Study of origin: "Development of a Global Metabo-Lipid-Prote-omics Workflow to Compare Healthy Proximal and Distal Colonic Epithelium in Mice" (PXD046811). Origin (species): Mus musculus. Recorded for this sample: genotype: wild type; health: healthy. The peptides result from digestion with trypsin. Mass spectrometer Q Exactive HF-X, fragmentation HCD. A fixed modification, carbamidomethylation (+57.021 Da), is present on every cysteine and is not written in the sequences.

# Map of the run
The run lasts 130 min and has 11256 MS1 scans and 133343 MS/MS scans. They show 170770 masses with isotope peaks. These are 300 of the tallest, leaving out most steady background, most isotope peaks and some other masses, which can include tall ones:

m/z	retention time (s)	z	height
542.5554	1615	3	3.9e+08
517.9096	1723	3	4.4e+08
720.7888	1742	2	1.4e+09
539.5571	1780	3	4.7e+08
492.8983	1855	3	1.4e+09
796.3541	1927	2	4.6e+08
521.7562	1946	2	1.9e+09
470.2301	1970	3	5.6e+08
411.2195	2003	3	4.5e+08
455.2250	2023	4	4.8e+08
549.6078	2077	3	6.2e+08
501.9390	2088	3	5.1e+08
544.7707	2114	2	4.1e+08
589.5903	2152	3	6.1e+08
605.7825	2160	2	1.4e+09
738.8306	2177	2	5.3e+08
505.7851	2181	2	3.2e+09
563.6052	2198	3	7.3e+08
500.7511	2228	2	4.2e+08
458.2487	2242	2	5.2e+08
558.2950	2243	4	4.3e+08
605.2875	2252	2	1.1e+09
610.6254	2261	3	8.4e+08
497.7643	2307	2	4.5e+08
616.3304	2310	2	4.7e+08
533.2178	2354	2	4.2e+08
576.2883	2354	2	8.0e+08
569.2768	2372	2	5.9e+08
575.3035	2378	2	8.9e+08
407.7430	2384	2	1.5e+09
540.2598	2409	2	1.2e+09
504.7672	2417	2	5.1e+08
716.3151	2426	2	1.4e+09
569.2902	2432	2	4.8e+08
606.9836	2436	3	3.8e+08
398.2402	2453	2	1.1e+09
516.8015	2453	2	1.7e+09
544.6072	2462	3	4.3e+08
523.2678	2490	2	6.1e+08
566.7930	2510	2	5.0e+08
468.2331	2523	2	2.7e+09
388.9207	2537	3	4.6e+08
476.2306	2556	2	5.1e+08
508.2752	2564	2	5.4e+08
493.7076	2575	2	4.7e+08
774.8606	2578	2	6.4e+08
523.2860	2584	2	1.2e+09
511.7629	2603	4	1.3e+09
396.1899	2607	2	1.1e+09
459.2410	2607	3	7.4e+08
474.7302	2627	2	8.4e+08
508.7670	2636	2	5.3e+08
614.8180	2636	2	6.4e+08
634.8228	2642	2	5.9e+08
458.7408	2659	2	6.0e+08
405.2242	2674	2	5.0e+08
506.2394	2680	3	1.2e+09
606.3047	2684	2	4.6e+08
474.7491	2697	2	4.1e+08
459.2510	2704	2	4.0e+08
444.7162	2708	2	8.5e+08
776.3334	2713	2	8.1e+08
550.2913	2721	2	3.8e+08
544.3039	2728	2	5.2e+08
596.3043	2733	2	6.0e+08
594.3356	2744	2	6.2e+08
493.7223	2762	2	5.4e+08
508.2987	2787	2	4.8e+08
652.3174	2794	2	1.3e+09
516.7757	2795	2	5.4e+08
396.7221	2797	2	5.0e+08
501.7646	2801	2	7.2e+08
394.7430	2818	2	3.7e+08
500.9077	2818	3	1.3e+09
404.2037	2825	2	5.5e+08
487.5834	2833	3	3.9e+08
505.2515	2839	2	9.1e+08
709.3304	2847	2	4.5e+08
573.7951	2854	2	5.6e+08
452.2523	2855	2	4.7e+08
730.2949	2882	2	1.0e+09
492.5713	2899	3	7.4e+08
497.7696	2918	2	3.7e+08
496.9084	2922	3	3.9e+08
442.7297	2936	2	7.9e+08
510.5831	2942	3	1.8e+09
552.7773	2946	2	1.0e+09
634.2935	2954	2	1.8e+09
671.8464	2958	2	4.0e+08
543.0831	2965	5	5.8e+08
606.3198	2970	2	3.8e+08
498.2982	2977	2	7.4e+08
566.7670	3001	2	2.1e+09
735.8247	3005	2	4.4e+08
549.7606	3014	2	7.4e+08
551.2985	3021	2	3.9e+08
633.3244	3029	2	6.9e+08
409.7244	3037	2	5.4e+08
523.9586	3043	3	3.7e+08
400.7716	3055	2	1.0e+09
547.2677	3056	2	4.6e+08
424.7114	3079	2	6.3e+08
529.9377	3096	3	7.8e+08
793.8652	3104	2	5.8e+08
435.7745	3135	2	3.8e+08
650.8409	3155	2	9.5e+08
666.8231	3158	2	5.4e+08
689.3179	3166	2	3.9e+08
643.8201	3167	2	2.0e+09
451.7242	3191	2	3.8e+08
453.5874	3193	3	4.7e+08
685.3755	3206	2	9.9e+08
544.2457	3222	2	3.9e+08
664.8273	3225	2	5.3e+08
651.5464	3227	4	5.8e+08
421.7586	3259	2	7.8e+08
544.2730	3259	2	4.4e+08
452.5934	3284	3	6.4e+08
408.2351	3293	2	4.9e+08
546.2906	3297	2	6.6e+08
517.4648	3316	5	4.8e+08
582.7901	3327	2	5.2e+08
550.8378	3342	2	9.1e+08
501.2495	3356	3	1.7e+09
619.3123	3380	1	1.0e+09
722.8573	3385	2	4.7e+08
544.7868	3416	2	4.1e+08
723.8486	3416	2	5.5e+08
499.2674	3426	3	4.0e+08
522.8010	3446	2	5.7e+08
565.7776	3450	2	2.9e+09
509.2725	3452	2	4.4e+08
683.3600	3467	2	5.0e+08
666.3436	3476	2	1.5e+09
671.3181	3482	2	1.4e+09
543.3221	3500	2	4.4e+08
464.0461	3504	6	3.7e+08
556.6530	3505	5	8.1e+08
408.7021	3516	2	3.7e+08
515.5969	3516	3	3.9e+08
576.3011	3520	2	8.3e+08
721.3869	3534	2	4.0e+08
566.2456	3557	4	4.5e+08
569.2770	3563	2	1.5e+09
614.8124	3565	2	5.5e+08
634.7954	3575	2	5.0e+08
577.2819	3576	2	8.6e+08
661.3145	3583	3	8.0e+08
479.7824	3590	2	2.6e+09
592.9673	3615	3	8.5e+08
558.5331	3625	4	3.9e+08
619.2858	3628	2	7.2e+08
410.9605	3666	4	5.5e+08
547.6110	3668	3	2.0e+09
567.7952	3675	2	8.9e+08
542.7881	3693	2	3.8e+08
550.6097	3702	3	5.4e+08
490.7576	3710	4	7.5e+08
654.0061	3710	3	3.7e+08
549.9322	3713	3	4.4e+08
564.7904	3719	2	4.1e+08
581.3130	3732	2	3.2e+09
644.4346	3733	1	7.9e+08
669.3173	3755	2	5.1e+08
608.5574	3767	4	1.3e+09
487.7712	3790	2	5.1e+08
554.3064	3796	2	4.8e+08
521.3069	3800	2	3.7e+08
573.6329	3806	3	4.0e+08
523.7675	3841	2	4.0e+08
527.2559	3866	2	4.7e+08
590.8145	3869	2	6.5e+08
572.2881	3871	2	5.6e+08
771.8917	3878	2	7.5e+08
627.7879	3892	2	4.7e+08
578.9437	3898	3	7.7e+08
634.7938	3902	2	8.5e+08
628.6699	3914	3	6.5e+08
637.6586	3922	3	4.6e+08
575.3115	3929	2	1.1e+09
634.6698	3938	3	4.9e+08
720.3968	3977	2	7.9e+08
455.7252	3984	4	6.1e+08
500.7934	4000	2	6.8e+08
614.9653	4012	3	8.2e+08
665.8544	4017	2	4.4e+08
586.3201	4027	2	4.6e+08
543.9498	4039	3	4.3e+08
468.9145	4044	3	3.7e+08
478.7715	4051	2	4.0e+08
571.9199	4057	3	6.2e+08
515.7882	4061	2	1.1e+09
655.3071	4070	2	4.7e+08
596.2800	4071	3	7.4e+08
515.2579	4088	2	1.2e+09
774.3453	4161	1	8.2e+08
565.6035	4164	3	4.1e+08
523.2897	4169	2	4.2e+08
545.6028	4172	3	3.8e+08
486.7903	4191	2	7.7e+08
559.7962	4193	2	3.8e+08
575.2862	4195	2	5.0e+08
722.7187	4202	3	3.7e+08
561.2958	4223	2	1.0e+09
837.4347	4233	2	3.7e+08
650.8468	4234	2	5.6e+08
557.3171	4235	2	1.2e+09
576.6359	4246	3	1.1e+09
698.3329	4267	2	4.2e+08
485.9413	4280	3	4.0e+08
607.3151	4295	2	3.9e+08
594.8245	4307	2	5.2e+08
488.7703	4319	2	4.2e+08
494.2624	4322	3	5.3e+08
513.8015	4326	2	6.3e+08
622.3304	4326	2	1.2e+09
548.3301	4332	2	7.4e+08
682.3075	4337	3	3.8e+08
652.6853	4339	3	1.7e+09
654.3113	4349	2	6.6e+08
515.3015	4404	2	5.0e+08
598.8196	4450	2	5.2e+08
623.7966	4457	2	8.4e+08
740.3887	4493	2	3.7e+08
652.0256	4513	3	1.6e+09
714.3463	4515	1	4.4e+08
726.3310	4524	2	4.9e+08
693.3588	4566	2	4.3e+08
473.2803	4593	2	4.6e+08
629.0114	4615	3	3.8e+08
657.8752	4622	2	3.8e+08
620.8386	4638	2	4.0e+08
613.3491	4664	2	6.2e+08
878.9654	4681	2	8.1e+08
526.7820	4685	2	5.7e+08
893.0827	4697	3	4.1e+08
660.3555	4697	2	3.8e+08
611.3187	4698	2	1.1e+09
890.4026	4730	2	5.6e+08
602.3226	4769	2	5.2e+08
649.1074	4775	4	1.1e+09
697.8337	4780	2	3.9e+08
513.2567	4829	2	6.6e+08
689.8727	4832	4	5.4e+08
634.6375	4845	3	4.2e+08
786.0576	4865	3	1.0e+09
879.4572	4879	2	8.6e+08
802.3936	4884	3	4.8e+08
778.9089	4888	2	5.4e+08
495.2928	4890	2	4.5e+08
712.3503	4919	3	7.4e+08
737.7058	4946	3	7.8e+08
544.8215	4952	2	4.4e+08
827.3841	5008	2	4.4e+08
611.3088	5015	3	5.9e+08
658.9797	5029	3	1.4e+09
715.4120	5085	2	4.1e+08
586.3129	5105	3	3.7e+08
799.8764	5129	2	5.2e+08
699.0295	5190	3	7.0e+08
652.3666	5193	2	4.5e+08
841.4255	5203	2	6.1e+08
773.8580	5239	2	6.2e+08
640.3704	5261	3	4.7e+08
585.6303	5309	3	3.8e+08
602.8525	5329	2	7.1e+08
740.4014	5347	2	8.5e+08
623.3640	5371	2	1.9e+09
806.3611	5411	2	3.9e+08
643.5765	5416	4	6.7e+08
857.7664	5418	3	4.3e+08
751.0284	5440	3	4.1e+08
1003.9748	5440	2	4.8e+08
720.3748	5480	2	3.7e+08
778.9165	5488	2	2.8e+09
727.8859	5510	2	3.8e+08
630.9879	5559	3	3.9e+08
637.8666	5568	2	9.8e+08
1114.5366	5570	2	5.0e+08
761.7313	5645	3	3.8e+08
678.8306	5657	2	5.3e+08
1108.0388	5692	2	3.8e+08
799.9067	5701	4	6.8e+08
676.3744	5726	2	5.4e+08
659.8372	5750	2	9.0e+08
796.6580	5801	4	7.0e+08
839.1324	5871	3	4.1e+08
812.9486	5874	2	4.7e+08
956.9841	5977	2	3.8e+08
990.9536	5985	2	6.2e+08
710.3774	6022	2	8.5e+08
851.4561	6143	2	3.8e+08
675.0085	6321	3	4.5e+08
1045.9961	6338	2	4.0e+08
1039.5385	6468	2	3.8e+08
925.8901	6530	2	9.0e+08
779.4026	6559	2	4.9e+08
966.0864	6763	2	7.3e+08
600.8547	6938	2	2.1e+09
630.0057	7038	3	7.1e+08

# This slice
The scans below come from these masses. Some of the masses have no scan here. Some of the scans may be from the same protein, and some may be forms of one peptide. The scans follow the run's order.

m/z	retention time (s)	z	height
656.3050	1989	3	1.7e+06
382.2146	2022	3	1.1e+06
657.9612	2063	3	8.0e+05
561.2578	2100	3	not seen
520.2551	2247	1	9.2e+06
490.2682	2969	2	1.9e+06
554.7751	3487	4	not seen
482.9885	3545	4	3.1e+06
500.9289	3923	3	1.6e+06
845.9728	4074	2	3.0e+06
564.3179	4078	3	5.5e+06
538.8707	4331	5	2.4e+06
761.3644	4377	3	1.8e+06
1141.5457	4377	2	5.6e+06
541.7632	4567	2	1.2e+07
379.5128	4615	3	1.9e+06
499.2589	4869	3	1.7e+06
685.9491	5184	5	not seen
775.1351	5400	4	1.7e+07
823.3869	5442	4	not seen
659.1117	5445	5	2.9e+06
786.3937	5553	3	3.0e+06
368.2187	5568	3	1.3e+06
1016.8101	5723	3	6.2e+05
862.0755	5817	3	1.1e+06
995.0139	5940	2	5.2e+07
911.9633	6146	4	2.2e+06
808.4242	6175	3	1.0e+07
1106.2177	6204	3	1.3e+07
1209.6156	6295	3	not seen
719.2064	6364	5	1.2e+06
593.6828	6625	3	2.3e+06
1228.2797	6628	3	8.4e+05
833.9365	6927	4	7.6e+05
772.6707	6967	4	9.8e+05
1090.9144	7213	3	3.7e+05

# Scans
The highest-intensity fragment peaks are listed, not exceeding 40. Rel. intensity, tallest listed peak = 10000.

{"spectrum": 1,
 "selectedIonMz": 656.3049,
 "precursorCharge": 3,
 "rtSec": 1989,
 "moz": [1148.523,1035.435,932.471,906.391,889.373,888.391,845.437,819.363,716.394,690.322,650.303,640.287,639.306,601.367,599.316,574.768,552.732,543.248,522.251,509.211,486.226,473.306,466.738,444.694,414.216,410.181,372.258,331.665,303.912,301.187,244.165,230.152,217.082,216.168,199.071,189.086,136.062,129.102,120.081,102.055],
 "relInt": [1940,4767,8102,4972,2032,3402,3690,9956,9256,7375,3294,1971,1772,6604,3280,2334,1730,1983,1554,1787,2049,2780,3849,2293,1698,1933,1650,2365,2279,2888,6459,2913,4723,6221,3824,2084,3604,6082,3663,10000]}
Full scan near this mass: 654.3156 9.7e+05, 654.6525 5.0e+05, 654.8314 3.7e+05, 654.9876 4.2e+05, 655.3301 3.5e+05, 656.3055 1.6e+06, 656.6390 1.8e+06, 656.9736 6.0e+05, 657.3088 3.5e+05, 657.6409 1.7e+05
Marked peaks: a1 (102.055) | b7 (819.363) | y7 (716.394) | y9 (932.471) | b6 (690.322) | y6 (601.367) | y2 (244.165) | y1-H2O (129.102) | b8 (906.391) | b9 (1035.435) | int(ES) (217.082) | y9(2+) (466.738) | int(ES-H2O) (199.071) | y8 (845.437) | Imm-F (120.081) | b8-H2O (888.391) | precursor-H2O(3+) (650.303) | int(TK) (230.152) | y6(2+) (301.187) | y4 (473.306) | y11(2+) (574.768) | b8-H2O(2+) (444.694) | int(ES-CO) (189.086) | b4 (486.226) | b8-NH3 (889.373) | b5 (543.248) | y11 (1148.523) | b7(2+) (410.181) | b9-H2O(2+) (509.211) | y12(2+) (639.306) | b10-H2O(2+) (552.732) | y8-H2O(2+) (414.216) | y3 (372.258) | y10-H2O(2+) (522.251)
Peptide: ERAEGFESESEDGATKPK
Probability: 99%

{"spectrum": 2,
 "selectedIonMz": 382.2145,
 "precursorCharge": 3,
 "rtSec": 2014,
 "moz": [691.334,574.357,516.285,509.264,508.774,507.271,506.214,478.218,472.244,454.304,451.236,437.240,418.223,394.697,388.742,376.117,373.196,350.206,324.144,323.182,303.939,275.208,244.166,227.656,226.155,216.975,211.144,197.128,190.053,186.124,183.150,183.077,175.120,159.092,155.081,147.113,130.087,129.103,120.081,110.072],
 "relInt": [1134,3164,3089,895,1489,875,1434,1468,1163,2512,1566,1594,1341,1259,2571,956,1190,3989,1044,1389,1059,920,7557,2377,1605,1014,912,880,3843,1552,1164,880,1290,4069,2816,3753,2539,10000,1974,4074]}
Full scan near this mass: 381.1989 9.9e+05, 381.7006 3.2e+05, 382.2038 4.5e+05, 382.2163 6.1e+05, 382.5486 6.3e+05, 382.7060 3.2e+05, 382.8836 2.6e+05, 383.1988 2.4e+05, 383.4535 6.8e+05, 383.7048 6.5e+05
Marked peaks: -
Peptide: unknown

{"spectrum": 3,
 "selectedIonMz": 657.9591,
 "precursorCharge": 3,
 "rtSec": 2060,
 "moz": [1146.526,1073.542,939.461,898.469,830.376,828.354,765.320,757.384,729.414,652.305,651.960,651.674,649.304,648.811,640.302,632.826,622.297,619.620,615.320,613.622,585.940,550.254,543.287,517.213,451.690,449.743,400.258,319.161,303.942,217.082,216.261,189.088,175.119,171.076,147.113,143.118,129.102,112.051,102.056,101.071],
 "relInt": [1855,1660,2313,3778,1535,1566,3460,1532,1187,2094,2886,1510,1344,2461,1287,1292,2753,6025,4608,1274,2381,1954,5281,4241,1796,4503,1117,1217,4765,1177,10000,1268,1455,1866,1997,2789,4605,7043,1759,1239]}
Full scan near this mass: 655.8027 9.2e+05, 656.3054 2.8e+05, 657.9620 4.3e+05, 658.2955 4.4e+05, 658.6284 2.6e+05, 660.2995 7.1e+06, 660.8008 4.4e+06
Marked peaks: y15(3+) (619.620) | y8(2+) (517.213) | y6 (765.320) | precursor-H2O(3+) (651.960) | y14(3+) (585.940) | b8 (939.461) | b11-NH3(2+) (652.305) | y7(2+) (451.690) | Imm-E (102.056) | y1 (175.119) | a2 (189.088) | b2 (217.082)
Peptide: DTPPRKEDMHLDDCSR
Probability: 90%

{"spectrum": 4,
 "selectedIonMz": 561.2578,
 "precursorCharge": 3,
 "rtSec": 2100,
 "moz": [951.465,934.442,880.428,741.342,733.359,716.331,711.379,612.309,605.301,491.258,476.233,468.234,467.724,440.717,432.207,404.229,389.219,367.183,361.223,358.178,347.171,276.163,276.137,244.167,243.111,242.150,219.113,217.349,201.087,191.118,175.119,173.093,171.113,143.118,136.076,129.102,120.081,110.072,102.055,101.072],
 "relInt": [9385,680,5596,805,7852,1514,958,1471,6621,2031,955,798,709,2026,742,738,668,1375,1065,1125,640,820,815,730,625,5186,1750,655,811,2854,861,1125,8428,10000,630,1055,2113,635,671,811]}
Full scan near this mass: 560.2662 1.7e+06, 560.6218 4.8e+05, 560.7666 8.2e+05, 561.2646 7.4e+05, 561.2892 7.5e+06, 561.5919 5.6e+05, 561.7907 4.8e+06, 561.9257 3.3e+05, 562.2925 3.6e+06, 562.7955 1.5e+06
Marked peaks: -
Peptide: no reliable match

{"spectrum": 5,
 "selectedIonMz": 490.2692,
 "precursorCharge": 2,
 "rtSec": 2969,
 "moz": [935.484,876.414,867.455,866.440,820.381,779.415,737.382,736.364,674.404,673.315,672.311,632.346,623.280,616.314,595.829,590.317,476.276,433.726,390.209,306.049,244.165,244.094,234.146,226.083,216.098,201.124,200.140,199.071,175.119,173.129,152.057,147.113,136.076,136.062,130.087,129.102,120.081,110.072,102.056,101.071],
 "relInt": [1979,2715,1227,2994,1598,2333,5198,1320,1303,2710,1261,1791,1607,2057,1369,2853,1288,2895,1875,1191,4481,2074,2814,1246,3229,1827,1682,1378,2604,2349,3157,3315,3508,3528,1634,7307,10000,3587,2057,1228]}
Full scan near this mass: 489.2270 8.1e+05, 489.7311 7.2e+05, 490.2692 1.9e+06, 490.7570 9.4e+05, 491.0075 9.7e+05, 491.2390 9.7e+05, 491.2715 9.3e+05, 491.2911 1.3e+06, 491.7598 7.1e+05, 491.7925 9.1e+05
Marked peaks: Imm-F (120.081) | y1-H2O (129.102) | y2 (244.165) | y1 (147.113) | y7 (866.440) | y7(2+) (433.726) | a2 (173.129) | y6 (779.415) | Imm-E (102.056) | y6(2+) (390.209) | b2 (201.124) | y5 (632.346) | y1-NH3 (130.087) | b6 (736.364)
Peptide: LSFMKEPK
Probability: 99%

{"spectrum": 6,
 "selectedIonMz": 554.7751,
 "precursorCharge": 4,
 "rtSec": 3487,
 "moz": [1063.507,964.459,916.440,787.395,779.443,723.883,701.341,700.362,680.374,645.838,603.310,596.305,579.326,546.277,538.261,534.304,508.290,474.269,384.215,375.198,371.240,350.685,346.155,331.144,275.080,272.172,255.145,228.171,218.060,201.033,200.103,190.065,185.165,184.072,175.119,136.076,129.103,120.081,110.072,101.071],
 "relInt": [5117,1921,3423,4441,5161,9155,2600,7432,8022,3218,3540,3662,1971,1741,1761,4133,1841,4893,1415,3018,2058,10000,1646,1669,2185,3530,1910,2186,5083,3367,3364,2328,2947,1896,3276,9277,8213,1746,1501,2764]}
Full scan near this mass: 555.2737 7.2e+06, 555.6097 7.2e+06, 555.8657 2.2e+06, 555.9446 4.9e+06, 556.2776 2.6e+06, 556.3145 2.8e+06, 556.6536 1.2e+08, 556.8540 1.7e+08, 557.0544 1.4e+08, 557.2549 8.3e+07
Marked peaks: -
Peptide: unknown

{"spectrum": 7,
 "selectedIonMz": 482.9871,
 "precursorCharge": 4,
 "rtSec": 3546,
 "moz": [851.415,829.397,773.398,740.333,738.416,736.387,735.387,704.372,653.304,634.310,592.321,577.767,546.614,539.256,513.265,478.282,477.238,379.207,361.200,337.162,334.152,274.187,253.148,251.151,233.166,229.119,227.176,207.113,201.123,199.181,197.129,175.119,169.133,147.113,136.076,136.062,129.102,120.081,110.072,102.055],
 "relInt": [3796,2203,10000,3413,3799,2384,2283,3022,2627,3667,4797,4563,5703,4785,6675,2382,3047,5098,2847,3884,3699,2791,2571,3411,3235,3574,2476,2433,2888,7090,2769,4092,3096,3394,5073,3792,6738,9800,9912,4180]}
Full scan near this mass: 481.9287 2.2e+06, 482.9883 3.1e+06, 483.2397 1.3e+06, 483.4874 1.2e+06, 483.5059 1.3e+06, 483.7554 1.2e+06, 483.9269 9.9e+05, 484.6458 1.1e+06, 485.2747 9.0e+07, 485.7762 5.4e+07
Marked peaks: y6 (773.398) | Imm-H (110.072) | b7-H2O(2+) (379.207) | y9(2+) (577.767) | Imm-E (102.055) | y1 (175.119) | b3 (337.162) | y10(2+) (634.310) | y2 (274.187)
Peptide: QHAPVEIDEHPCIEVR
Probability: 90%

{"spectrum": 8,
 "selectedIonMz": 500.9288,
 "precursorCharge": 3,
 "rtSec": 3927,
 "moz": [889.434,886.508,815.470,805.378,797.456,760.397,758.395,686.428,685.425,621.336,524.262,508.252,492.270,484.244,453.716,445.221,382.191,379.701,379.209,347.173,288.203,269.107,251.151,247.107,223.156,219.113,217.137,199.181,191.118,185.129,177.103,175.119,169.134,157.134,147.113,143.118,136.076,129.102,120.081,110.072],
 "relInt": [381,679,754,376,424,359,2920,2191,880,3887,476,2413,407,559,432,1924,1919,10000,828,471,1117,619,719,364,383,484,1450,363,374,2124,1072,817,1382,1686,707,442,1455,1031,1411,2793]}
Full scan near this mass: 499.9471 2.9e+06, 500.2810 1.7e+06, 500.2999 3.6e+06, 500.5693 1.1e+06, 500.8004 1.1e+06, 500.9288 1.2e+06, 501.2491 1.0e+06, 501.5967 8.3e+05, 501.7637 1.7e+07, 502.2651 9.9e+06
Marked peaks: y7-NH3(2+) (379.701) | y7-NH3 (758.395) | Imm-Y (136.076) | Imm-F (120.081) | y2 (288.203) | a2 (177.103) | y7-H2O(2+) (379.209) | y1 (175.119) | y8-NH3 (886.508)
Peptide: GFYTEKDASTLIR
Probability: 60%
Apparently also in the isolation window: LMHLEFGR [z=2] - b3 (382.191) | y4 (508.252) | y5 (621.336) | y7 (889.434)

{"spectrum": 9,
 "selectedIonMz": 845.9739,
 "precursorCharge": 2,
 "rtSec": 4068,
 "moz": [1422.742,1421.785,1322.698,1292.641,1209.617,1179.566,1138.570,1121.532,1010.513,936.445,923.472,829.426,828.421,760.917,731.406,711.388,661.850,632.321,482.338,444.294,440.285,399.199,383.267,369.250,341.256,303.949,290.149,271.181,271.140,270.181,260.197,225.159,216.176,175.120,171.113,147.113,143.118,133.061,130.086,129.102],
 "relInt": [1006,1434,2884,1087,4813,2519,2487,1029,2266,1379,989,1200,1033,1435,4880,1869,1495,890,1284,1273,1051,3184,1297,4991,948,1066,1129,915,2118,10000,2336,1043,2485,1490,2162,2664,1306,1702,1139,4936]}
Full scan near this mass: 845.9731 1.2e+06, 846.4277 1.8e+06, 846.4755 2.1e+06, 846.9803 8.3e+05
Marked peaks: b3 (270.181) | b4 (369.250) | y1-H2O (129.102) | y10 (1209.617) | y11 (1322.698) | y1 (147.113) | y9 (1138.570) | y2 (260.197) | y8 (1010.513) | b2 (171.113) | y12(2+) (711.388) | y11(2+) (661.850) | y13(2+) (760.917) | y12 (1421.785) | a2 (143.118) | int(VVLA) (383.267) | b5 (482.338) | y1-NH3 (130.086) | y9-NH3 (1121.532) | y7 (923.472) | a4 (341.256) | y5 (632.321)
Peptide: GIVVLAQSYKENEIK
Probability: 99%

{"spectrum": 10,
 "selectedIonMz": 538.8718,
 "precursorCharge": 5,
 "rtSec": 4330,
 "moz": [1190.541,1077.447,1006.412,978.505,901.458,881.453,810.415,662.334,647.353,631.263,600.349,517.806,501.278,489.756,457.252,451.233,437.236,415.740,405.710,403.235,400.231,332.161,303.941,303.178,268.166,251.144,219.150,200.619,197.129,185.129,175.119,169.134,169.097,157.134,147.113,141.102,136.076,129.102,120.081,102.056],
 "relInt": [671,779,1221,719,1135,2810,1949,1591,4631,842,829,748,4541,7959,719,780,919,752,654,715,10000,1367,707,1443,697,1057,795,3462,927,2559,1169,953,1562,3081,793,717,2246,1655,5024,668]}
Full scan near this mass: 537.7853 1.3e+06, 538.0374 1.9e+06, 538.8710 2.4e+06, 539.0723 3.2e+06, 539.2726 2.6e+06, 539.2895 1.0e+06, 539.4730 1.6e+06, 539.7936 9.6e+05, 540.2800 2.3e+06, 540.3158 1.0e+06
Marked peaks: y4 (400.231) | Imm-F (120.081) | y5 (501.278) | y4(2+) (200.619) | a2 (157.134) | b2 (185.129) | Imm-Y (136.076) | y3 (303.178) | y1 (175.119) | y5(2+) (251.144) | y6 (600.349) | b11 (1190.541) | Imm-E (102.056)
Peptide: LAADNSKDPYDPHKVYEFVTPGAR
Probability: 90%
Apparently also in the isolation window: VPAYPEVFR [z=2] - b2 (197.129) | b3 (268.166) | y5 (647.353) | y6 (810.415) | y7 (881.453) | y8 (978.505)

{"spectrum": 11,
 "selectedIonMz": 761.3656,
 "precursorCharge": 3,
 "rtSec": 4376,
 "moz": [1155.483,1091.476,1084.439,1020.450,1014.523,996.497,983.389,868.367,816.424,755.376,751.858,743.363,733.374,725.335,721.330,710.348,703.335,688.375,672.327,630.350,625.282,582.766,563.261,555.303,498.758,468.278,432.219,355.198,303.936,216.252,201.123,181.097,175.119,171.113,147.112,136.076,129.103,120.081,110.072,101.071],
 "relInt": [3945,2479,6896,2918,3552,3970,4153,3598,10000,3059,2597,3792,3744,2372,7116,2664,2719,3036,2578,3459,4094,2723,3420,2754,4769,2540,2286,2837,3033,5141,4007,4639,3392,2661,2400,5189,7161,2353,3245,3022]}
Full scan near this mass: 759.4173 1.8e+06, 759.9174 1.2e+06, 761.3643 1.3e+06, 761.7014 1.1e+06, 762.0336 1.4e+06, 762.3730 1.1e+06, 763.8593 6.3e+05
Marked peaks: b8 (816.424) | y6 (721.330) | y9 (1084.439) | Imm-Y (136.076) | y8 (983.389) | y10 (1155.483) | y7 (868.367) | b10 (1014.523) | y4 (563.261) | y1 (175.119) | b7 (688.375) | Imm-Q (101.071) | int(PSAV) (355.198) | int(AV) (171.113) | b5 (468.278) | y10-CH4SO (1091.476) | y3 (432.219)
Peptide: IPSAVGYQPTLATDM(+15.99)GTMQER
Probability: 99%

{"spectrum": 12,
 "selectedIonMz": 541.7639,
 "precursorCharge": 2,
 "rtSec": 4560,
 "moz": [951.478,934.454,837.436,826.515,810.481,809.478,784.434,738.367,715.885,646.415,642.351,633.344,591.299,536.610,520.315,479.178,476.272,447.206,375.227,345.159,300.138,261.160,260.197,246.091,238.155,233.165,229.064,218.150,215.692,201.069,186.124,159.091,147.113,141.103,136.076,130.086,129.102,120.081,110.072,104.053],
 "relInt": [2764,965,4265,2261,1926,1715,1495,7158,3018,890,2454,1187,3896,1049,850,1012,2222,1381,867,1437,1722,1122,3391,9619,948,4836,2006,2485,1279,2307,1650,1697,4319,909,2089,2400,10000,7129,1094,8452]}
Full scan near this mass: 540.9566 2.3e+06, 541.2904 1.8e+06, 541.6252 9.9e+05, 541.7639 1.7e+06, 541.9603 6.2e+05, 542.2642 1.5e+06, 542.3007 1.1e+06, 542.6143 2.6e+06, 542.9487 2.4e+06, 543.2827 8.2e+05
Marked peaks: y1-H2O (129.102) | b2 (246.091) | Imm-M (104.053) | y6 (738.367) | Imm-F (120.081) | y1 (147.113) | y7 (837.436) | y5 (591.299) | y2 (260.197) | y8 (951.478) | y1-NH3 (130.086) | y4 (476.272) | b2-NH3 (229.064) | b3 (345.159) | int(FDTD) (479.178) | y8-NH3 (934.454) | y3 (375.227)
Peptide: MNVFDTDLK
Probability: 99%

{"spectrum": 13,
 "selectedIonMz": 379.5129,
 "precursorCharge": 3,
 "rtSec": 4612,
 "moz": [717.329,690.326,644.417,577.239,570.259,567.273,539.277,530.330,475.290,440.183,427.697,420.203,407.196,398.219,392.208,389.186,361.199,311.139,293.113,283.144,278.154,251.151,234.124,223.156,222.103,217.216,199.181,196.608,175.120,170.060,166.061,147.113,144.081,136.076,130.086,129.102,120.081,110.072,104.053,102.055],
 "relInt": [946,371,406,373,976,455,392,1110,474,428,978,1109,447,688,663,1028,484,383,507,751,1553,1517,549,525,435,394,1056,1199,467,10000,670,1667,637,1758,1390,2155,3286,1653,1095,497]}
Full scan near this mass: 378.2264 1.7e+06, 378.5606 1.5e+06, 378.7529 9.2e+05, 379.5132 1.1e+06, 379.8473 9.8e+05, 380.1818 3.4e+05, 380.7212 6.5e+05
Marked peaks: y1-H2O (129.102) | y1 (147.113) | y2 (278.154) | y1-NH3 (130.086) | Imm-M (104.053) | y3-H2O (389.186) | a1 (102.055) | y3 (407.196)
Peptide: EEDRLSEMK
Probability: 80%

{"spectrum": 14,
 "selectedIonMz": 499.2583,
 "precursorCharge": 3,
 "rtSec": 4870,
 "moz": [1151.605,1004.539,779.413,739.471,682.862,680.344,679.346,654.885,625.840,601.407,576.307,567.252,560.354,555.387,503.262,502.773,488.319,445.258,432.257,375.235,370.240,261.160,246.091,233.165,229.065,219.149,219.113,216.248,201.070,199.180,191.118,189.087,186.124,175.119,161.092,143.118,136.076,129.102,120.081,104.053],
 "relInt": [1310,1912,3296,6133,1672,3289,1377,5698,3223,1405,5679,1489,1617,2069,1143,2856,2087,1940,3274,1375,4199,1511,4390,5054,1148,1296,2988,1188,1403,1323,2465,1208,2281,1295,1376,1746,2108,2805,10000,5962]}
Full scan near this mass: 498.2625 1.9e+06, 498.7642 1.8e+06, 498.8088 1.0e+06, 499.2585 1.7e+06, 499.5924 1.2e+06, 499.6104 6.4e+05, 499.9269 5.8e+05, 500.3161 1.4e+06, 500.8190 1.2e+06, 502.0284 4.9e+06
Compared with scan 12, this peptide measures about 413.24 Da heavier. Recurring here: that scan's b2. Shifted by that mass: that scan's y1 to 560.354 (y5 here), y5 to 1004.539 (y9 here), y6 to 1151.605 (y10 here).
Marked peaks: Imm-F (120.081) | Imm-M (104.053) | y10(2+) (576.307) | b2 (246.091) | y4 (432.257) | y11(2+) (625.840) | y9(2+) (502.773) | int(KG) (186.124) | y8(2+) (445.258) | y9 (1004.539) | y12(2+) (682.862) | y5 (560.354) | y3 (375.235) | y10 (1151.605) | y1 (175.119) | b2-NH3 (229.065)
Peptide: MNVFDTDLKGLSR
Probability: 99%

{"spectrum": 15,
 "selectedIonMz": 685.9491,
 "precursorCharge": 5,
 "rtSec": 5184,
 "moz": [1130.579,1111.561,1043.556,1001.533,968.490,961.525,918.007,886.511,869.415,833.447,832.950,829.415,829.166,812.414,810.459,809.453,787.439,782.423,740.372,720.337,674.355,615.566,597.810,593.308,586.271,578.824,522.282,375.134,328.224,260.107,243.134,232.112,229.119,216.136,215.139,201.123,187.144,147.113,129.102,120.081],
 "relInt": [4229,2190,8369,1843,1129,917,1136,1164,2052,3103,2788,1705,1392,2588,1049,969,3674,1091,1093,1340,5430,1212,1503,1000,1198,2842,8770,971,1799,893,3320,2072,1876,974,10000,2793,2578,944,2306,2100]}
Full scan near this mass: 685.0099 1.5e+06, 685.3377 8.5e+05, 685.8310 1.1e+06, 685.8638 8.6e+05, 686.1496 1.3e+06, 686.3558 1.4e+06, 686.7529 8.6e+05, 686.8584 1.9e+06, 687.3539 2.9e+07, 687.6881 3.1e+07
Marked peaks: b2 (201.123) | y1-H2O (129.102) | Imm-F (120.081) | y7 (869.415) | y8 (968.490) | y6 (740.372) | y5 (593.308) | y1 (147.113)
Peptide: ISKEVLADRPLFPHVLCHNCAVEFNFGQK
Probability: 60%
Apparently also in the isolation window: LEEDVLPEMGIK [z=2] - b2 (243.134) | b5 (586.271) | y6 (674.355) | y7 (787.439) | y8 (886.511) | y9 (1001.533) | y10 (1130.579)

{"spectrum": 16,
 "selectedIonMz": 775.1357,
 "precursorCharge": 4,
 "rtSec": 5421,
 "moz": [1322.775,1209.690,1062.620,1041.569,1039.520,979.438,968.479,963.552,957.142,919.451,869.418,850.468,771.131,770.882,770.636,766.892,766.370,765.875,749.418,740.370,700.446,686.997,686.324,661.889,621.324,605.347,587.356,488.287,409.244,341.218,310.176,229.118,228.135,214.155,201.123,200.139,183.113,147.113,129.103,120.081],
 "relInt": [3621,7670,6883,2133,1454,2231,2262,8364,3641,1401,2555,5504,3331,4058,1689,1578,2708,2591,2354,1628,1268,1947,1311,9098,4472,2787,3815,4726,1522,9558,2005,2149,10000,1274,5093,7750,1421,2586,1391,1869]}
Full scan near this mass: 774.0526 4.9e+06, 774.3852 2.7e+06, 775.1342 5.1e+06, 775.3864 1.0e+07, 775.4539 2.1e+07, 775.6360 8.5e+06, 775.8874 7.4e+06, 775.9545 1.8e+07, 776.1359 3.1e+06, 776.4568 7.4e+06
Marked peaks: a2 (201.123) | precursor-NH3(4+) (770.882) | y24(3+) (957.142) | precursor-NH3(4+)+i (771.131) | y1 (147.113) | y7 (869.418) | y8 (968.479) | b2 (229.118) | b9 (1041.569) | b17(3+) (686.997) | Imm-F (120.081) | precursor-H2O(4+) (770.636) | y6 (740.370) | y9 (1039.520) | y23(3+) (919.451) | y1-H2O (129.103) | y17(3+) (686.324)
Peptide: EVLADRPLFPHVLCHNCAVEFNFGQK
Probability: 90%
Apparently also in the isolation window: NILFVITKPDVYK [z=2] - b2 (228.135) | y2 (310.176) | b3 (341.218) | y3 (409.244) | b4 (488.287) | b5 (587.356) | y5 (621.324) | y6 (749.418) | y7 (850.468) | y8 (963.552) | y9 (1062.620) | y10 (1209.690) | y11 (1322.775)

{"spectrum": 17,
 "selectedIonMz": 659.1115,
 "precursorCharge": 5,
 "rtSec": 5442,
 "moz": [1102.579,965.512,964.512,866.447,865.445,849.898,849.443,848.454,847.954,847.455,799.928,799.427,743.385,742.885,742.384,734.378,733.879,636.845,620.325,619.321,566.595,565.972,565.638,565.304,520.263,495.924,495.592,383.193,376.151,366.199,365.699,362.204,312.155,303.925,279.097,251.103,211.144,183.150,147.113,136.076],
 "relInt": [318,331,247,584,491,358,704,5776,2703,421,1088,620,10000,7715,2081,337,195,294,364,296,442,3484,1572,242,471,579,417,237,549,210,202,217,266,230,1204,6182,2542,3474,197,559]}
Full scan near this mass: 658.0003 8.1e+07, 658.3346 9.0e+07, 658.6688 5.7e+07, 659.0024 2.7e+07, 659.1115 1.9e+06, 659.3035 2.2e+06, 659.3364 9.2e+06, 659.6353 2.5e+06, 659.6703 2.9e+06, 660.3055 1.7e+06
Marked peaks: -
Peptide: unidentified

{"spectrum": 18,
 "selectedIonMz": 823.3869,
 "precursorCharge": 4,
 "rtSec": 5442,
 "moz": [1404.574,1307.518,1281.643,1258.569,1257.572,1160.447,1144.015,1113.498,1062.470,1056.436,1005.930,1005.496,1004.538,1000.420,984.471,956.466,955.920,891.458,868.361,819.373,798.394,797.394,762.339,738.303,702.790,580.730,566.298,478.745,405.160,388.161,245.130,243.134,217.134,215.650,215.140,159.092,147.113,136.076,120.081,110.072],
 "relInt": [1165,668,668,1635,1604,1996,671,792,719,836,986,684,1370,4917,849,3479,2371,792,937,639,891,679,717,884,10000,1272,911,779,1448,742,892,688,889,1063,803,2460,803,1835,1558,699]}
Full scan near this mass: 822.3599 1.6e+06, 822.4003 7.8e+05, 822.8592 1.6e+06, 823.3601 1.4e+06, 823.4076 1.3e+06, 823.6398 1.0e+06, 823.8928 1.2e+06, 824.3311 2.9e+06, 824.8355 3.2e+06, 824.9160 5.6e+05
Marked peaks: Imm-W (159.092) | y16(2+) (955.920) | Imm-Y (136.076) | Imm-F (120.081) | b9 (1004.538) | y7 (868.361) | b5 (566.298) | y1 (147.113) | b8 (891.458) | int(SWN) (388.161) | y18(2+) (1062.470) | y13(2+) (762.339) | Imm-H (110.072) | y19(2+) (1144.015) | b11 (1281.643) | y14(2+) (819.373)
Peptide: LDSLHPDLIYNVSWNHNGSLFCSACKDK
Probability: 90%
Apparently also in the isolation window: DGAPFCPECYFER [z=2] - y7 (1000.420) | y8 (1160.447) | y9 (1307.518) | y10 (1404.574)

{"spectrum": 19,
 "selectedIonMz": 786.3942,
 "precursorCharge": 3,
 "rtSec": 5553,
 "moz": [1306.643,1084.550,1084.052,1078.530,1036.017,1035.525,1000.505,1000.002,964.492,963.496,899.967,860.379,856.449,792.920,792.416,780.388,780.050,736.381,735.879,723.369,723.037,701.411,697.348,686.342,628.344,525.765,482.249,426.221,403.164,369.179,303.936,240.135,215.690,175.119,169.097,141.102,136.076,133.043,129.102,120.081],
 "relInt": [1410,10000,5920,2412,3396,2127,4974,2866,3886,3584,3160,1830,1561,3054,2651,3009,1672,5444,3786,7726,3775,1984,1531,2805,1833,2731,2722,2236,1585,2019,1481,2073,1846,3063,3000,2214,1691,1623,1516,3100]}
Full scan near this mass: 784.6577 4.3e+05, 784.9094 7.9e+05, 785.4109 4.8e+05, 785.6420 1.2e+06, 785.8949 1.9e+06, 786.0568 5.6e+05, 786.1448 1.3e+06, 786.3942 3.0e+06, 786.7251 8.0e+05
Marked peaks: -
Peptide: none found

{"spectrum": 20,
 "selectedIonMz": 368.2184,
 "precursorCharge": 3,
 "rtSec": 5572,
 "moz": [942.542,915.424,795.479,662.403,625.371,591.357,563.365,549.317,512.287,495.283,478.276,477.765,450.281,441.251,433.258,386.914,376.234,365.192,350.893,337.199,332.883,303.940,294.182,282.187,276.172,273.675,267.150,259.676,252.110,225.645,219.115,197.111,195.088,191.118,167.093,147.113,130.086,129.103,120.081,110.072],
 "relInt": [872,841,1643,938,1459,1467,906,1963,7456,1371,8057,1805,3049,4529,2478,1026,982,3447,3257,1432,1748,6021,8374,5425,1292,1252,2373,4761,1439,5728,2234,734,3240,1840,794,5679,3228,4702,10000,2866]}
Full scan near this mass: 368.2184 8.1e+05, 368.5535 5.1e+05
Marked peaks: Imm-F (120.081) | y2 (294.182) | b5 (478.276) | y4 (512.287) | y1 (147.113) | y1-H2O (129.103) | y3 (441.251) | b4 (365.192) | int(GH) (195.088) | y1-NH3 (130.086) | a5 (450.281) | Imm-H (110.072) | int(AF) (219.115) | int(AF-CO) (191.118) | y7 (795.479) | b6 (591.357) | y5 (625.371) | int(GHG) (252.110) | a4 (337.199) | y9(2+) (495.283) | y2-H2O (276.172) | b7 (662.403) | a6 (563.365) | int(GH-CO) (167.093)
Peptide: LGHGLLAFFK
Probability: 99%

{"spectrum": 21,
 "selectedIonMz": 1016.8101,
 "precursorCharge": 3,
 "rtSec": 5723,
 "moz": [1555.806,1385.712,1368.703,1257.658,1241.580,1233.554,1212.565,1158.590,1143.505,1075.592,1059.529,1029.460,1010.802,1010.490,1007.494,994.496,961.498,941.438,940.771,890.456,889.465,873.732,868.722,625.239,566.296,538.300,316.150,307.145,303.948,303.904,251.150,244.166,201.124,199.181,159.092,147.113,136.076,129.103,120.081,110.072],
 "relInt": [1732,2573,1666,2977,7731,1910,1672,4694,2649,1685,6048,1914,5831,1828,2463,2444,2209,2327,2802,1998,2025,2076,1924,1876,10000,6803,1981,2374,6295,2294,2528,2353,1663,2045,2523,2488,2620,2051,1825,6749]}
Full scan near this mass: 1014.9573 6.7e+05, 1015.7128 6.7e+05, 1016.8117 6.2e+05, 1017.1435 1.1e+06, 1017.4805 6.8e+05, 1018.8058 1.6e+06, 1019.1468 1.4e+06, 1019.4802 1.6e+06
Marked peaks: b5 (566.296) | y21(2+) (1241.580) | a5 (538.300) | Imm-H (110.072) | precursor-NH3(3+) (1010.802) | y10 (1143.505) | Imm-Y (136.076) | int(LH) (251.150) | Imm-W (159.092) | y1 (147.113) | y2 (307.145) | y1-H2O (129.103) | b3 (316.150) | y9 (1029.460) | y5 (625.239) | precursor-H2O(3+) (1010.490) | Imm-F (120.081) | a2 (201.124)
Peptide: LDSLHPDLIYNVSWNHNGSLFCSACK with an M+1 precursor
Probability: 80%

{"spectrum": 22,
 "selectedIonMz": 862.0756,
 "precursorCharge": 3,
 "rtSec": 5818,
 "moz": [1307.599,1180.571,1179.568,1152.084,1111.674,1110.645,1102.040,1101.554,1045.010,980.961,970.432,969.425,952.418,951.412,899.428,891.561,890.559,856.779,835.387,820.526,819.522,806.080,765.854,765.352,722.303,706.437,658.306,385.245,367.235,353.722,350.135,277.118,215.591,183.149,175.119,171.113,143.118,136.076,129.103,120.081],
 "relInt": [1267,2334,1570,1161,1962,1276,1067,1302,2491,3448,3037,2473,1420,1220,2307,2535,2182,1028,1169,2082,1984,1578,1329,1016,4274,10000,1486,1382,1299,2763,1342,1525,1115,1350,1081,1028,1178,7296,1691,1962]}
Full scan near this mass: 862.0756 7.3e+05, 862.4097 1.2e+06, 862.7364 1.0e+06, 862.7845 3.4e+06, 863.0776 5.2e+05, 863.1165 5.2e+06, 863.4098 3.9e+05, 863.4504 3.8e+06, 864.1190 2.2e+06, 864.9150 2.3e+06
Marked peaks: y6 (722.303) | b10-NH3 (1180.571) | Imm-F (120.081) | y1-H2O (129.103) | y2-NH3 (277.118) | y6-CH4SO (658.306) | y7 (835.387)
Peptide: ENEIKENIQVFEFELPSEDM(+15.99)K
Probability: 60%

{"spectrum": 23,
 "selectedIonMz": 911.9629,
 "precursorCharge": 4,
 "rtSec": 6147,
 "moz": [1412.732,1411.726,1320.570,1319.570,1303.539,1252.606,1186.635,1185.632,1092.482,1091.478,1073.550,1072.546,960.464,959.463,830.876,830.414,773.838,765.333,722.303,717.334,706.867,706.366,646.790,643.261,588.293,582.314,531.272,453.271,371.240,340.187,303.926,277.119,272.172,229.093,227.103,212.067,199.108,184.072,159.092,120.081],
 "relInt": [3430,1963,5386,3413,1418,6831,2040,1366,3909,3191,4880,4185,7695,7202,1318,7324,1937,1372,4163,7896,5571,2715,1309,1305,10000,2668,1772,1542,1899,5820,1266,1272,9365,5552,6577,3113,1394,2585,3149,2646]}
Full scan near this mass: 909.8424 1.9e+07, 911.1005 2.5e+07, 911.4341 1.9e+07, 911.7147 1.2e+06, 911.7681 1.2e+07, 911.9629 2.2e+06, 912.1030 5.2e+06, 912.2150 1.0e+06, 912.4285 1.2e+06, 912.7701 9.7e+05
Marked peaks: -
Peptide: not identified

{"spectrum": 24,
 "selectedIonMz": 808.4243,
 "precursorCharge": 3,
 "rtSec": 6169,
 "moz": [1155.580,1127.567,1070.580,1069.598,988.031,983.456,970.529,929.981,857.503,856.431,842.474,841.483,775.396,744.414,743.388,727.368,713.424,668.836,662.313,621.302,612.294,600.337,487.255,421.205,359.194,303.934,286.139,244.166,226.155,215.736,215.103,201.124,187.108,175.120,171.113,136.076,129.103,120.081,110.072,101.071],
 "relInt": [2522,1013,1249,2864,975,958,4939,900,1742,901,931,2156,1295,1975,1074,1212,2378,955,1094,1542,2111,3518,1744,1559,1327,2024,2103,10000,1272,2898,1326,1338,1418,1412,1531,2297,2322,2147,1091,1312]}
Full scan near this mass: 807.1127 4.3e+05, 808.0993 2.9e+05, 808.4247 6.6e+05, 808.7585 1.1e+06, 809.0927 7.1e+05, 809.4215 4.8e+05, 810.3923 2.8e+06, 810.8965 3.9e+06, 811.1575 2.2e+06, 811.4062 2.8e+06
Marked peaks: y2 (244.166) | y8 (970.529) | y5 (600.337) | y9 (1069.598) | y21(2+) (1155.580) | y6 (713.424) | y1-H2O (129.103) | Imm-Y (136.076) | y7 (841.483) | b12-H2O(2+) (612.294) | b3 (286.139) | y4 (487.255) | b12(2+) (621.302) | b2 (171.113) | int(VS) (187.108) | int(SL) (201.124) | y3 (359.194) | Imm-Q (101.071) | y2-H2O (226.155) | b14(2+) (727.368) | Imm-H (110.072) | y18(2+) (988.031) | b13-H2O(2+) (668.836) | y17-NH3(2+) (929.981)
Peptide: IGDYVQQHGGVSLVEQLLQDPK
Probability: 99%

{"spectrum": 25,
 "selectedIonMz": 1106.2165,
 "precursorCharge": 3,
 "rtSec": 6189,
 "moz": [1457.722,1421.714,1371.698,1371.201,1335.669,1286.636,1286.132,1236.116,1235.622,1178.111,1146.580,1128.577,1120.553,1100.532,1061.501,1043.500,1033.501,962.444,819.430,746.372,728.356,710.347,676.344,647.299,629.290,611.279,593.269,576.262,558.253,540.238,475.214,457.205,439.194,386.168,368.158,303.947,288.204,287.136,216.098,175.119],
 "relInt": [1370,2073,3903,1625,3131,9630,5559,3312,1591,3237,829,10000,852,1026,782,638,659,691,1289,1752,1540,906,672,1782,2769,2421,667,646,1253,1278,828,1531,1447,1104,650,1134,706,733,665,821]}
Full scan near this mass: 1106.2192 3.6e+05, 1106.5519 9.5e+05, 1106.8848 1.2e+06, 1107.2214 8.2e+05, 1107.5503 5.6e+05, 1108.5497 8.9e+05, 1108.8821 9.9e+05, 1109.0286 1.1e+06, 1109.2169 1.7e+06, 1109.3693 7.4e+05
Marked peaks: y22(2+) (1128.577) | y25(2+)+i (1286.636) | y25(2+) (1286.132) | y27(2+)+i (1371.698) | y24(2+)+i (1236.116) | y23(2+) (1178.111) | y26(2+) (1335.669) | b8-H2O (629.290) | y28(2+) (1421.714) | b8 (647.299) | b9 (746.372) | y27(2+) (1371.201) | y24(2+) (1235.622) | b9-H2O (728.356) | b6-H2O (457.205) | b7-H2O (558.253) | b5-H2O (386.168) | precursor-NH3(3+) (1100.532) | y9 (1146.580) | b6 (475.214) | y1 (175.119) | b12 (1061.501) | y2 (288.204) | b11 (962.444) | y5 (676.344) | b3 (216.098) | y8 (1033.501) | b7 (576.262) | b12-H2O (1043.500)
Peptide: SGASTATAVTDVPSGNLAGAGEAGKLEEVMQELR
Probability: 90%

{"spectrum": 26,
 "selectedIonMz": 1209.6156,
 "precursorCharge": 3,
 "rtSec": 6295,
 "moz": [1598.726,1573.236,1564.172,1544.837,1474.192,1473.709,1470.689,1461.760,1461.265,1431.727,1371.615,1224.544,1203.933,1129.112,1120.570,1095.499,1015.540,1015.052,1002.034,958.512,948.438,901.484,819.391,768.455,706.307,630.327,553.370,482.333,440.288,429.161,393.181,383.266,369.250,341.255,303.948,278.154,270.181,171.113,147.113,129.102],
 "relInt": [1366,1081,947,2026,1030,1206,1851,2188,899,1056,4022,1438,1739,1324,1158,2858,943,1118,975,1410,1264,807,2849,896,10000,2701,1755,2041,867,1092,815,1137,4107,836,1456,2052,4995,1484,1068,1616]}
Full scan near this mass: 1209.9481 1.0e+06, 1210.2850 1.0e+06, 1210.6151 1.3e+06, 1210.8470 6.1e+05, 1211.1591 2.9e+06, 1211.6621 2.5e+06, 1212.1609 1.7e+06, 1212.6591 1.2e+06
Compared with scan 9, the neutral mass is about 1935.89 Da heavier. Recurring here: scan 9's b2, b3, b4, b5 and y1.
Marked peaks: y6 (706.307) | b3 (270.181) | b4 (369.250) | y11 (1371.615) | y9 (1095.499) | y7 (819.391) | b25(2+)+i (1461.760) | y2 (278.154) | b5 (482.333) | b14 (1544.837) | y12 (1470.689) | b6 (553.370) | precursor-NH3(3+) (1203.933) | y1-H2O (129.102) | b2 (171.113) | y10 (1224.544) | b17(2+) (958.512) | y13 (1598.726) | y8 (948.438) | y24(2+) (1473.709) | int(VVLA) (383.266) | b18(2+) (1015.052) | int(PSED) (429.161) | y26(2+) (1573.236) | y1 (147.113) | b25(2+) (1461.265) | b8 (768.455) | a4 (341.255) | y3 (393.181) | b16(2+) (901.484)
Peptide: GIVVLAQSYKENEIKENIQVFEFELPSEDMK
Probability: 99%

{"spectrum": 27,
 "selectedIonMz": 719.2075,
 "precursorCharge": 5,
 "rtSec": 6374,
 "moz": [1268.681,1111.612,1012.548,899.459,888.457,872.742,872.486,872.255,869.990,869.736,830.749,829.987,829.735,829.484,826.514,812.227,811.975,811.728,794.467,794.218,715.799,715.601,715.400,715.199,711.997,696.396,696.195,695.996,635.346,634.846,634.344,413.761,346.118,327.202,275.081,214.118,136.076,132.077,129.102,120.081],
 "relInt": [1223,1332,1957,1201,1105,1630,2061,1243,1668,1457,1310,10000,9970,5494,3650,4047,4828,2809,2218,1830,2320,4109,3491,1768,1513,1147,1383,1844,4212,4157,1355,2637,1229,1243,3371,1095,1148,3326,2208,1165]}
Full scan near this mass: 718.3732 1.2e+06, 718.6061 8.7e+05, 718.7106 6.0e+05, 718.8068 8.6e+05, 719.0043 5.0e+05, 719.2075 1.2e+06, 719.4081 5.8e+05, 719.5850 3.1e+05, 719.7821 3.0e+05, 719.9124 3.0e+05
Marked peaks: -
Peptide: no reliable match

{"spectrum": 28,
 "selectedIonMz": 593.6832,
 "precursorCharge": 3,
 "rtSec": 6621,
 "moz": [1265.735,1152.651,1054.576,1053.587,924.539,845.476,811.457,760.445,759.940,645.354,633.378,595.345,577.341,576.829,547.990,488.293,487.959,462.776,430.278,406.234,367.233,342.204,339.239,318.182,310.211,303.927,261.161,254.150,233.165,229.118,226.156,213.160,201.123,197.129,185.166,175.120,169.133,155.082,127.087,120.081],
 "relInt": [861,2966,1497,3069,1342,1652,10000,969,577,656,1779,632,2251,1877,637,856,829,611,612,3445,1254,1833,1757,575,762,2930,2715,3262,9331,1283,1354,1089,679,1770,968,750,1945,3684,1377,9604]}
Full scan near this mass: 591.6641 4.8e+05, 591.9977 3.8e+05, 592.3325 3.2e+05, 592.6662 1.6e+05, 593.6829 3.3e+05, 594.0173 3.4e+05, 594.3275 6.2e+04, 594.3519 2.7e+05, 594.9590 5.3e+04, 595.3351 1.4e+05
Marked peaks: y7 (811.457) | Imm-F (120.081) | a2 (233.165) | int(GP) (155.082) | y7(2+) (406.234) | int(GPV) (254.150) | y9 (1053.587) | y10 (1152.651) | b2 (261.161) | y5 (577.341) | int(PV-CO) (169.133) | y10(2+) (576.829) | int(IVE) (342.204) | y11(2+) (633.378) | int(PV) (197.129) | int(GP-CO) (127.087) | y8 (924.539) | int(VE) (229.118) | int(LGPV) (367.233) | int(VI) (213.160) | y14(2+)+i (760.445) | int(VI-CO) (185.166) | y11 (1265.735) | y13(3+)+i (488.293) | y13(3+) (487.959) | int(PVI) (310.211) | y1 (175.120) | int(VE-CO) (201.123) | y4 (430.278) | y8(2+) (462.776) | y14(2+) (759.940) | b3 (318.182)
Peptide: FLGPVIVEIPHFAALR
Probability: 99%

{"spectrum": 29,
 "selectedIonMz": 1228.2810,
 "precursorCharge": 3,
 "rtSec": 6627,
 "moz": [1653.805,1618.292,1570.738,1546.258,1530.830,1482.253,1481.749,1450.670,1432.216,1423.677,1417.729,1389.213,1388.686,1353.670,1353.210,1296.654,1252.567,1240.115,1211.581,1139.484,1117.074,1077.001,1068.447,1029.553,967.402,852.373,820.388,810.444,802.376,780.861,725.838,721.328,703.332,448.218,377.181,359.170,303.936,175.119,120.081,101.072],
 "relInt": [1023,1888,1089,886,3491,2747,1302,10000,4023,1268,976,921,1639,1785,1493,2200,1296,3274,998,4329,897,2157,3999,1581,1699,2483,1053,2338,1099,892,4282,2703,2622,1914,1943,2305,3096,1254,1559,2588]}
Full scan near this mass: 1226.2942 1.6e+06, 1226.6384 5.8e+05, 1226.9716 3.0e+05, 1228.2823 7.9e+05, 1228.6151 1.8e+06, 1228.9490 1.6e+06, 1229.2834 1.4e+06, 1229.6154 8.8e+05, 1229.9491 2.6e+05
Marked peaks: y13 (1450.670) | y10 (1139.484) | y13(2+) (725.838) | y27(2+) (1432.216) | y9 (1068.447) | b15 (1530.830) | y23(2+) (1240.115) | b29(2+)+i (1482.253) | b7 (721.328) | y6-H2O (703.332) | Imm-Q (101.072) | y7 (852.373) | b3-H2O (359.170) | y24(2+) (1296.654) | y20(2+) (1077.001) | b3 (377.181) | b4 (448.218) | y31(2+) (1618.292) | y8 (967.402) | y26(2+) (1388.686) | Imm-F (120.081) | y25(2+) (1353.210) | b29(2+) (1481.749) | y11 (1252.567) | y1 (175.119) | b8-H2O (802.376) | b8 (820.388) | y32(2+) (1653.805) | y22(2+) (1211.581) | b14 (1417.729) | b22(2+) (1117.074) | y14-H2O(2+) (780.861) | y29(2+) (1546.258)
Peptide: FTQAGSEVSALLGRIPSAVGYQPTLATDMGTMQER
Probability: 99%

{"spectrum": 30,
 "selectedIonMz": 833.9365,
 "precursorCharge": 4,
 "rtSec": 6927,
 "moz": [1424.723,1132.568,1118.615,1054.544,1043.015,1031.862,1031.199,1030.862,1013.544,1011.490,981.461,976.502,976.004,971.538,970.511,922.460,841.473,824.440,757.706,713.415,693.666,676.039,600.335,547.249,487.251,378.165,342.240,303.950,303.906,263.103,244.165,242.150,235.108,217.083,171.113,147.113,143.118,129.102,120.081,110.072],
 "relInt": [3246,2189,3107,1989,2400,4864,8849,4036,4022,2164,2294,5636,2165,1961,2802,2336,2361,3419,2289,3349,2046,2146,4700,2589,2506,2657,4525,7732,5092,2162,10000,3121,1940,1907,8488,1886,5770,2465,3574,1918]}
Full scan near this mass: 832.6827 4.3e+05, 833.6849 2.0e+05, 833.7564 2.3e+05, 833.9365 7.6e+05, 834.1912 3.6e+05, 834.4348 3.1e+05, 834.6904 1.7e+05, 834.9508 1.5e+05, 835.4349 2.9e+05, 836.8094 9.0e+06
Marked peaks: y2 (244.165) | y28(3+) (1031.199) | b2 (171.113) | a2 (143.118) | y5 (600.335) | y7-NH3 (824.440) | y6 (713.415) | y26-NH3(2+) (1424.723) | b3 (242.150) | y8 (970.511) | int(DYV) (378.165) | y4 (487.251) | y1-H2O (129.102) | y7 (841.473) | b22(2+) (1132.568) | Imm-H (110.072) | y1 (147.113)
Peptide: GLAPEVADR(+0.98)IGDYVQQHGGVSLVEQLLQDPK
Probability: 25%
Close rivals: GLAPEVADRIGDYVQQ(+0.98)HGGVSLVEQLLQDPK, probability 20%; GLAPEVADRIGDYVQ(+0.98)QHGGVSLVEQLLQDPK, probability 20%; GLAPEVADRIGDYVQQHGGVSLVEQLLQDPK with an M+1 precursor, probability 15%

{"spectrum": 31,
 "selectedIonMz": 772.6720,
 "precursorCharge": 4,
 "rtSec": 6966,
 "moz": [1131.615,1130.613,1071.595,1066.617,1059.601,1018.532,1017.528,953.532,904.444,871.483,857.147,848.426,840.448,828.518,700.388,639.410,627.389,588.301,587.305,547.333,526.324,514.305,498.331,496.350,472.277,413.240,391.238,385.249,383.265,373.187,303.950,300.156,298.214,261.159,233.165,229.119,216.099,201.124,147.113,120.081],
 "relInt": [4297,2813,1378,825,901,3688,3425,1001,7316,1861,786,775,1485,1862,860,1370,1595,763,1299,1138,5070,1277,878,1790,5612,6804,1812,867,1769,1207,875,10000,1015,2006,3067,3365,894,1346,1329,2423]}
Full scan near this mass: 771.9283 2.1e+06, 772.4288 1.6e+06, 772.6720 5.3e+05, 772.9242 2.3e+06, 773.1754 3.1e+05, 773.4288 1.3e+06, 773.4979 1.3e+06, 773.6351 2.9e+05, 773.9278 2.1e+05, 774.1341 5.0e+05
Marked peaks: int(VAE) (300.156) | y4-H2O (472.277) | b9 (1018.532) | a2 (233.165) | Imm-F (120.081) | b2 (261.159) | y7 (828.518) | y23(3+) (871.483) | y1 (147.113) | int(QPF) (373.187) | b7 (848.426)
Peptide: FLSQPFQVAEVFTGHMGK(+43.01)LVPLKETIK
Probability: 30%

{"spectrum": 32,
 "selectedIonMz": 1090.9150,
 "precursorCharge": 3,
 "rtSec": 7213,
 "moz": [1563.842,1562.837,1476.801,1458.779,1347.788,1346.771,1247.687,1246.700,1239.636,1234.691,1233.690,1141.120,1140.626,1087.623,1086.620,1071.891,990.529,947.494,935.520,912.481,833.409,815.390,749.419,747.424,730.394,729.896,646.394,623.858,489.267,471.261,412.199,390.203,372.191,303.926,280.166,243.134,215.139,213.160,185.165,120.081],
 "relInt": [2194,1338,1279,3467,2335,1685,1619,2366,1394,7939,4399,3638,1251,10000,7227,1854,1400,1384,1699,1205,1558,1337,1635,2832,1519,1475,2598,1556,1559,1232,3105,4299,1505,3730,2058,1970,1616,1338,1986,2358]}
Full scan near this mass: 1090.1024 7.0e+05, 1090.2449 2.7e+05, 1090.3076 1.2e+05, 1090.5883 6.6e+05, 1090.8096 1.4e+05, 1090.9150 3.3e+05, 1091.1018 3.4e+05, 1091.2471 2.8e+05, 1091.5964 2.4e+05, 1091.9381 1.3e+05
Marked peaks: y20(2+)+i (1141.120) | y13 (1458.779) | y11 (1246.700) | Imm-F (120.081) | a2 (185.165) | y22(2+) (1247.687) | y11(2+) (623.858) | y13(2+)+i (730.394) | y13(2+) (729.896) | y18-NH3(2+) (990.529) | b2 (213.160) | y20(2+) (1140.626)
Peptide: LVGSTADMTLPWQPVTLPDPEGFLTDKLVK with an M+2 precursor
Probability: 60%

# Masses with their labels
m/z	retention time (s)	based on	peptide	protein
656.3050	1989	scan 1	ERAEGFESESEDGATKPK	Ank2
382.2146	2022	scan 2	unknown	-
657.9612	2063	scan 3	DTPPRKEDMHLDDCSR	Atp2a3
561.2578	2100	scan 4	unknown	-
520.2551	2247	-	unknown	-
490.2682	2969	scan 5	LSFMKEPK	Ank2
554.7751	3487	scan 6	unknown	-
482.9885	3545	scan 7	QHAPVEIDEHPCIEVR	Ank2
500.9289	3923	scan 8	GFYTEKDASTLIR (uncertain)	Camk1d, if the peptide is right
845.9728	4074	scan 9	GIVVLAQSYKENEIK	Akr1c19
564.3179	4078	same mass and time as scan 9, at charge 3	GIVVLAQSYKENEIK	Akr1c19
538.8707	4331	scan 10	LAADNSKDPYDPHKVYEFVTPGAR	Irf3
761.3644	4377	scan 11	IPSAVGYQPTLATDM(+15.99)GTMQER	Atp5f1b
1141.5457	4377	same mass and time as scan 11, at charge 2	IPSAVGYQPTLATDM(+15.99)GTMQER	Atp5f1b
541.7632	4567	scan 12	MNVFDTDLK	Atp2a3
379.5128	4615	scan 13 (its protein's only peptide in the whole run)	EEDRLSEMK (uncertain)	Myrip, if the peptide is right (rests on one peptide)
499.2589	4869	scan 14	MNVFDTDLKGLSR	Atp2a3
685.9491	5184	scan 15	ISKEVLADRPLFPHVLCHNCAVEFNFGQK (uncertain)	Hnrnpu, if the peptide is right
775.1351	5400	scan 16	EVLADRPLFPHVLCHNCAVEFNFGQK	Hnrnpu
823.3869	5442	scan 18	LDSLHPDLIYNVSWNHNGSLFCSACKDK	Coro1b
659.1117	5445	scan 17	unknown	-
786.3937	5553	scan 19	unknown	-
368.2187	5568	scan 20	LGHGLLAFFK	Capn5
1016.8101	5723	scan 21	LDSLHPDLIYNVSWNHNGSLFCSACK with an M+1 precursor (uncertain)	Coro1b, if the peptide is right
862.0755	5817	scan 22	ENEIKENIQVFEFELPSEDM(+15.99)K (uncertain)	Akr1c19, if the peptide is right
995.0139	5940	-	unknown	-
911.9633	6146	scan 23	unknown	-
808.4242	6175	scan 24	IGDYVQQHGGVSLVEQLLQDPK	Hars1
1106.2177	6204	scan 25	SGASTATAVTDVPSGNLAGAGEAGKLEEVMQELR	Coro1b
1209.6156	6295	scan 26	GIVVLAQSYKENEIKENIQVFEFELPSEDMK	Akr1c19
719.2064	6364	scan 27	unknown	-
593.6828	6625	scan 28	FLGPVIVEIPHFAALR	Ank2
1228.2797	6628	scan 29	FTQAGSEVSALLGRIPSAVGYQPTLATDMGTMQER	Atp5f1b
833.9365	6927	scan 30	GLAPEVADR(+0.98)IGDYVQQHGGVSLVEQLLQDPK (modification uncertain)	Hars1
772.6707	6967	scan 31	FLSQPFQVAEVFTGHMGK(+43.01)LVPLKETIK (only a guess)	Atp5f1b, if the peptide is right
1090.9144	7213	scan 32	LVGSTADMTLPWQPVTLPDPEGFLTDKLVK with an M+2 precursor (uncertain)	Irf3, if the peptide is right

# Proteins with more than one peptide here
- Scans 1, 5, 7 and 28: 4 peptides of Ankyrin-2 (Ank2, Q8C8R3). These scans cover residues 1040-1055, 1395-1402, 1571-1586 and 3372-3389 of its 3898 residues.
- Scans 3, 12 and 14: 3 peptides of Sarcoplasmic/endoplasmic reticulum calcium ATPase 3 (Atp2a3, Q64518). These scans cover residues 452-464 and 568-583 of its 999 residues.
- Scans 9 and 26: 2 peptides of Aldo-keto reductase family 1, member C19 (Akr1c19, G3X9Y6). These scans cover residues 264-294 of its 323 residues. Scan 22 may belong here too.
- Scans 11 and 29: 2 peptides of ATP synthase F(1) complex catalytic subunit beta, mitochondrial (Atp5f1b, P56480). These scans cover residues 311-345 of its 529 residues. Scan 31 may belong here too.
- Scans 18 and 25: 2 peptides of Coronin-1B (Coro1b, Q9WUM3). These scans cover residues 171-198 and 423-456 of its 484 residues. Scan 21 may belong here too.
- Scans 24 and 30: 2 peptides of Histidine--tRNA ligase, cytoplasmic (Hars1, Q61035). These scans cover residues 258-288 of its 509 residues.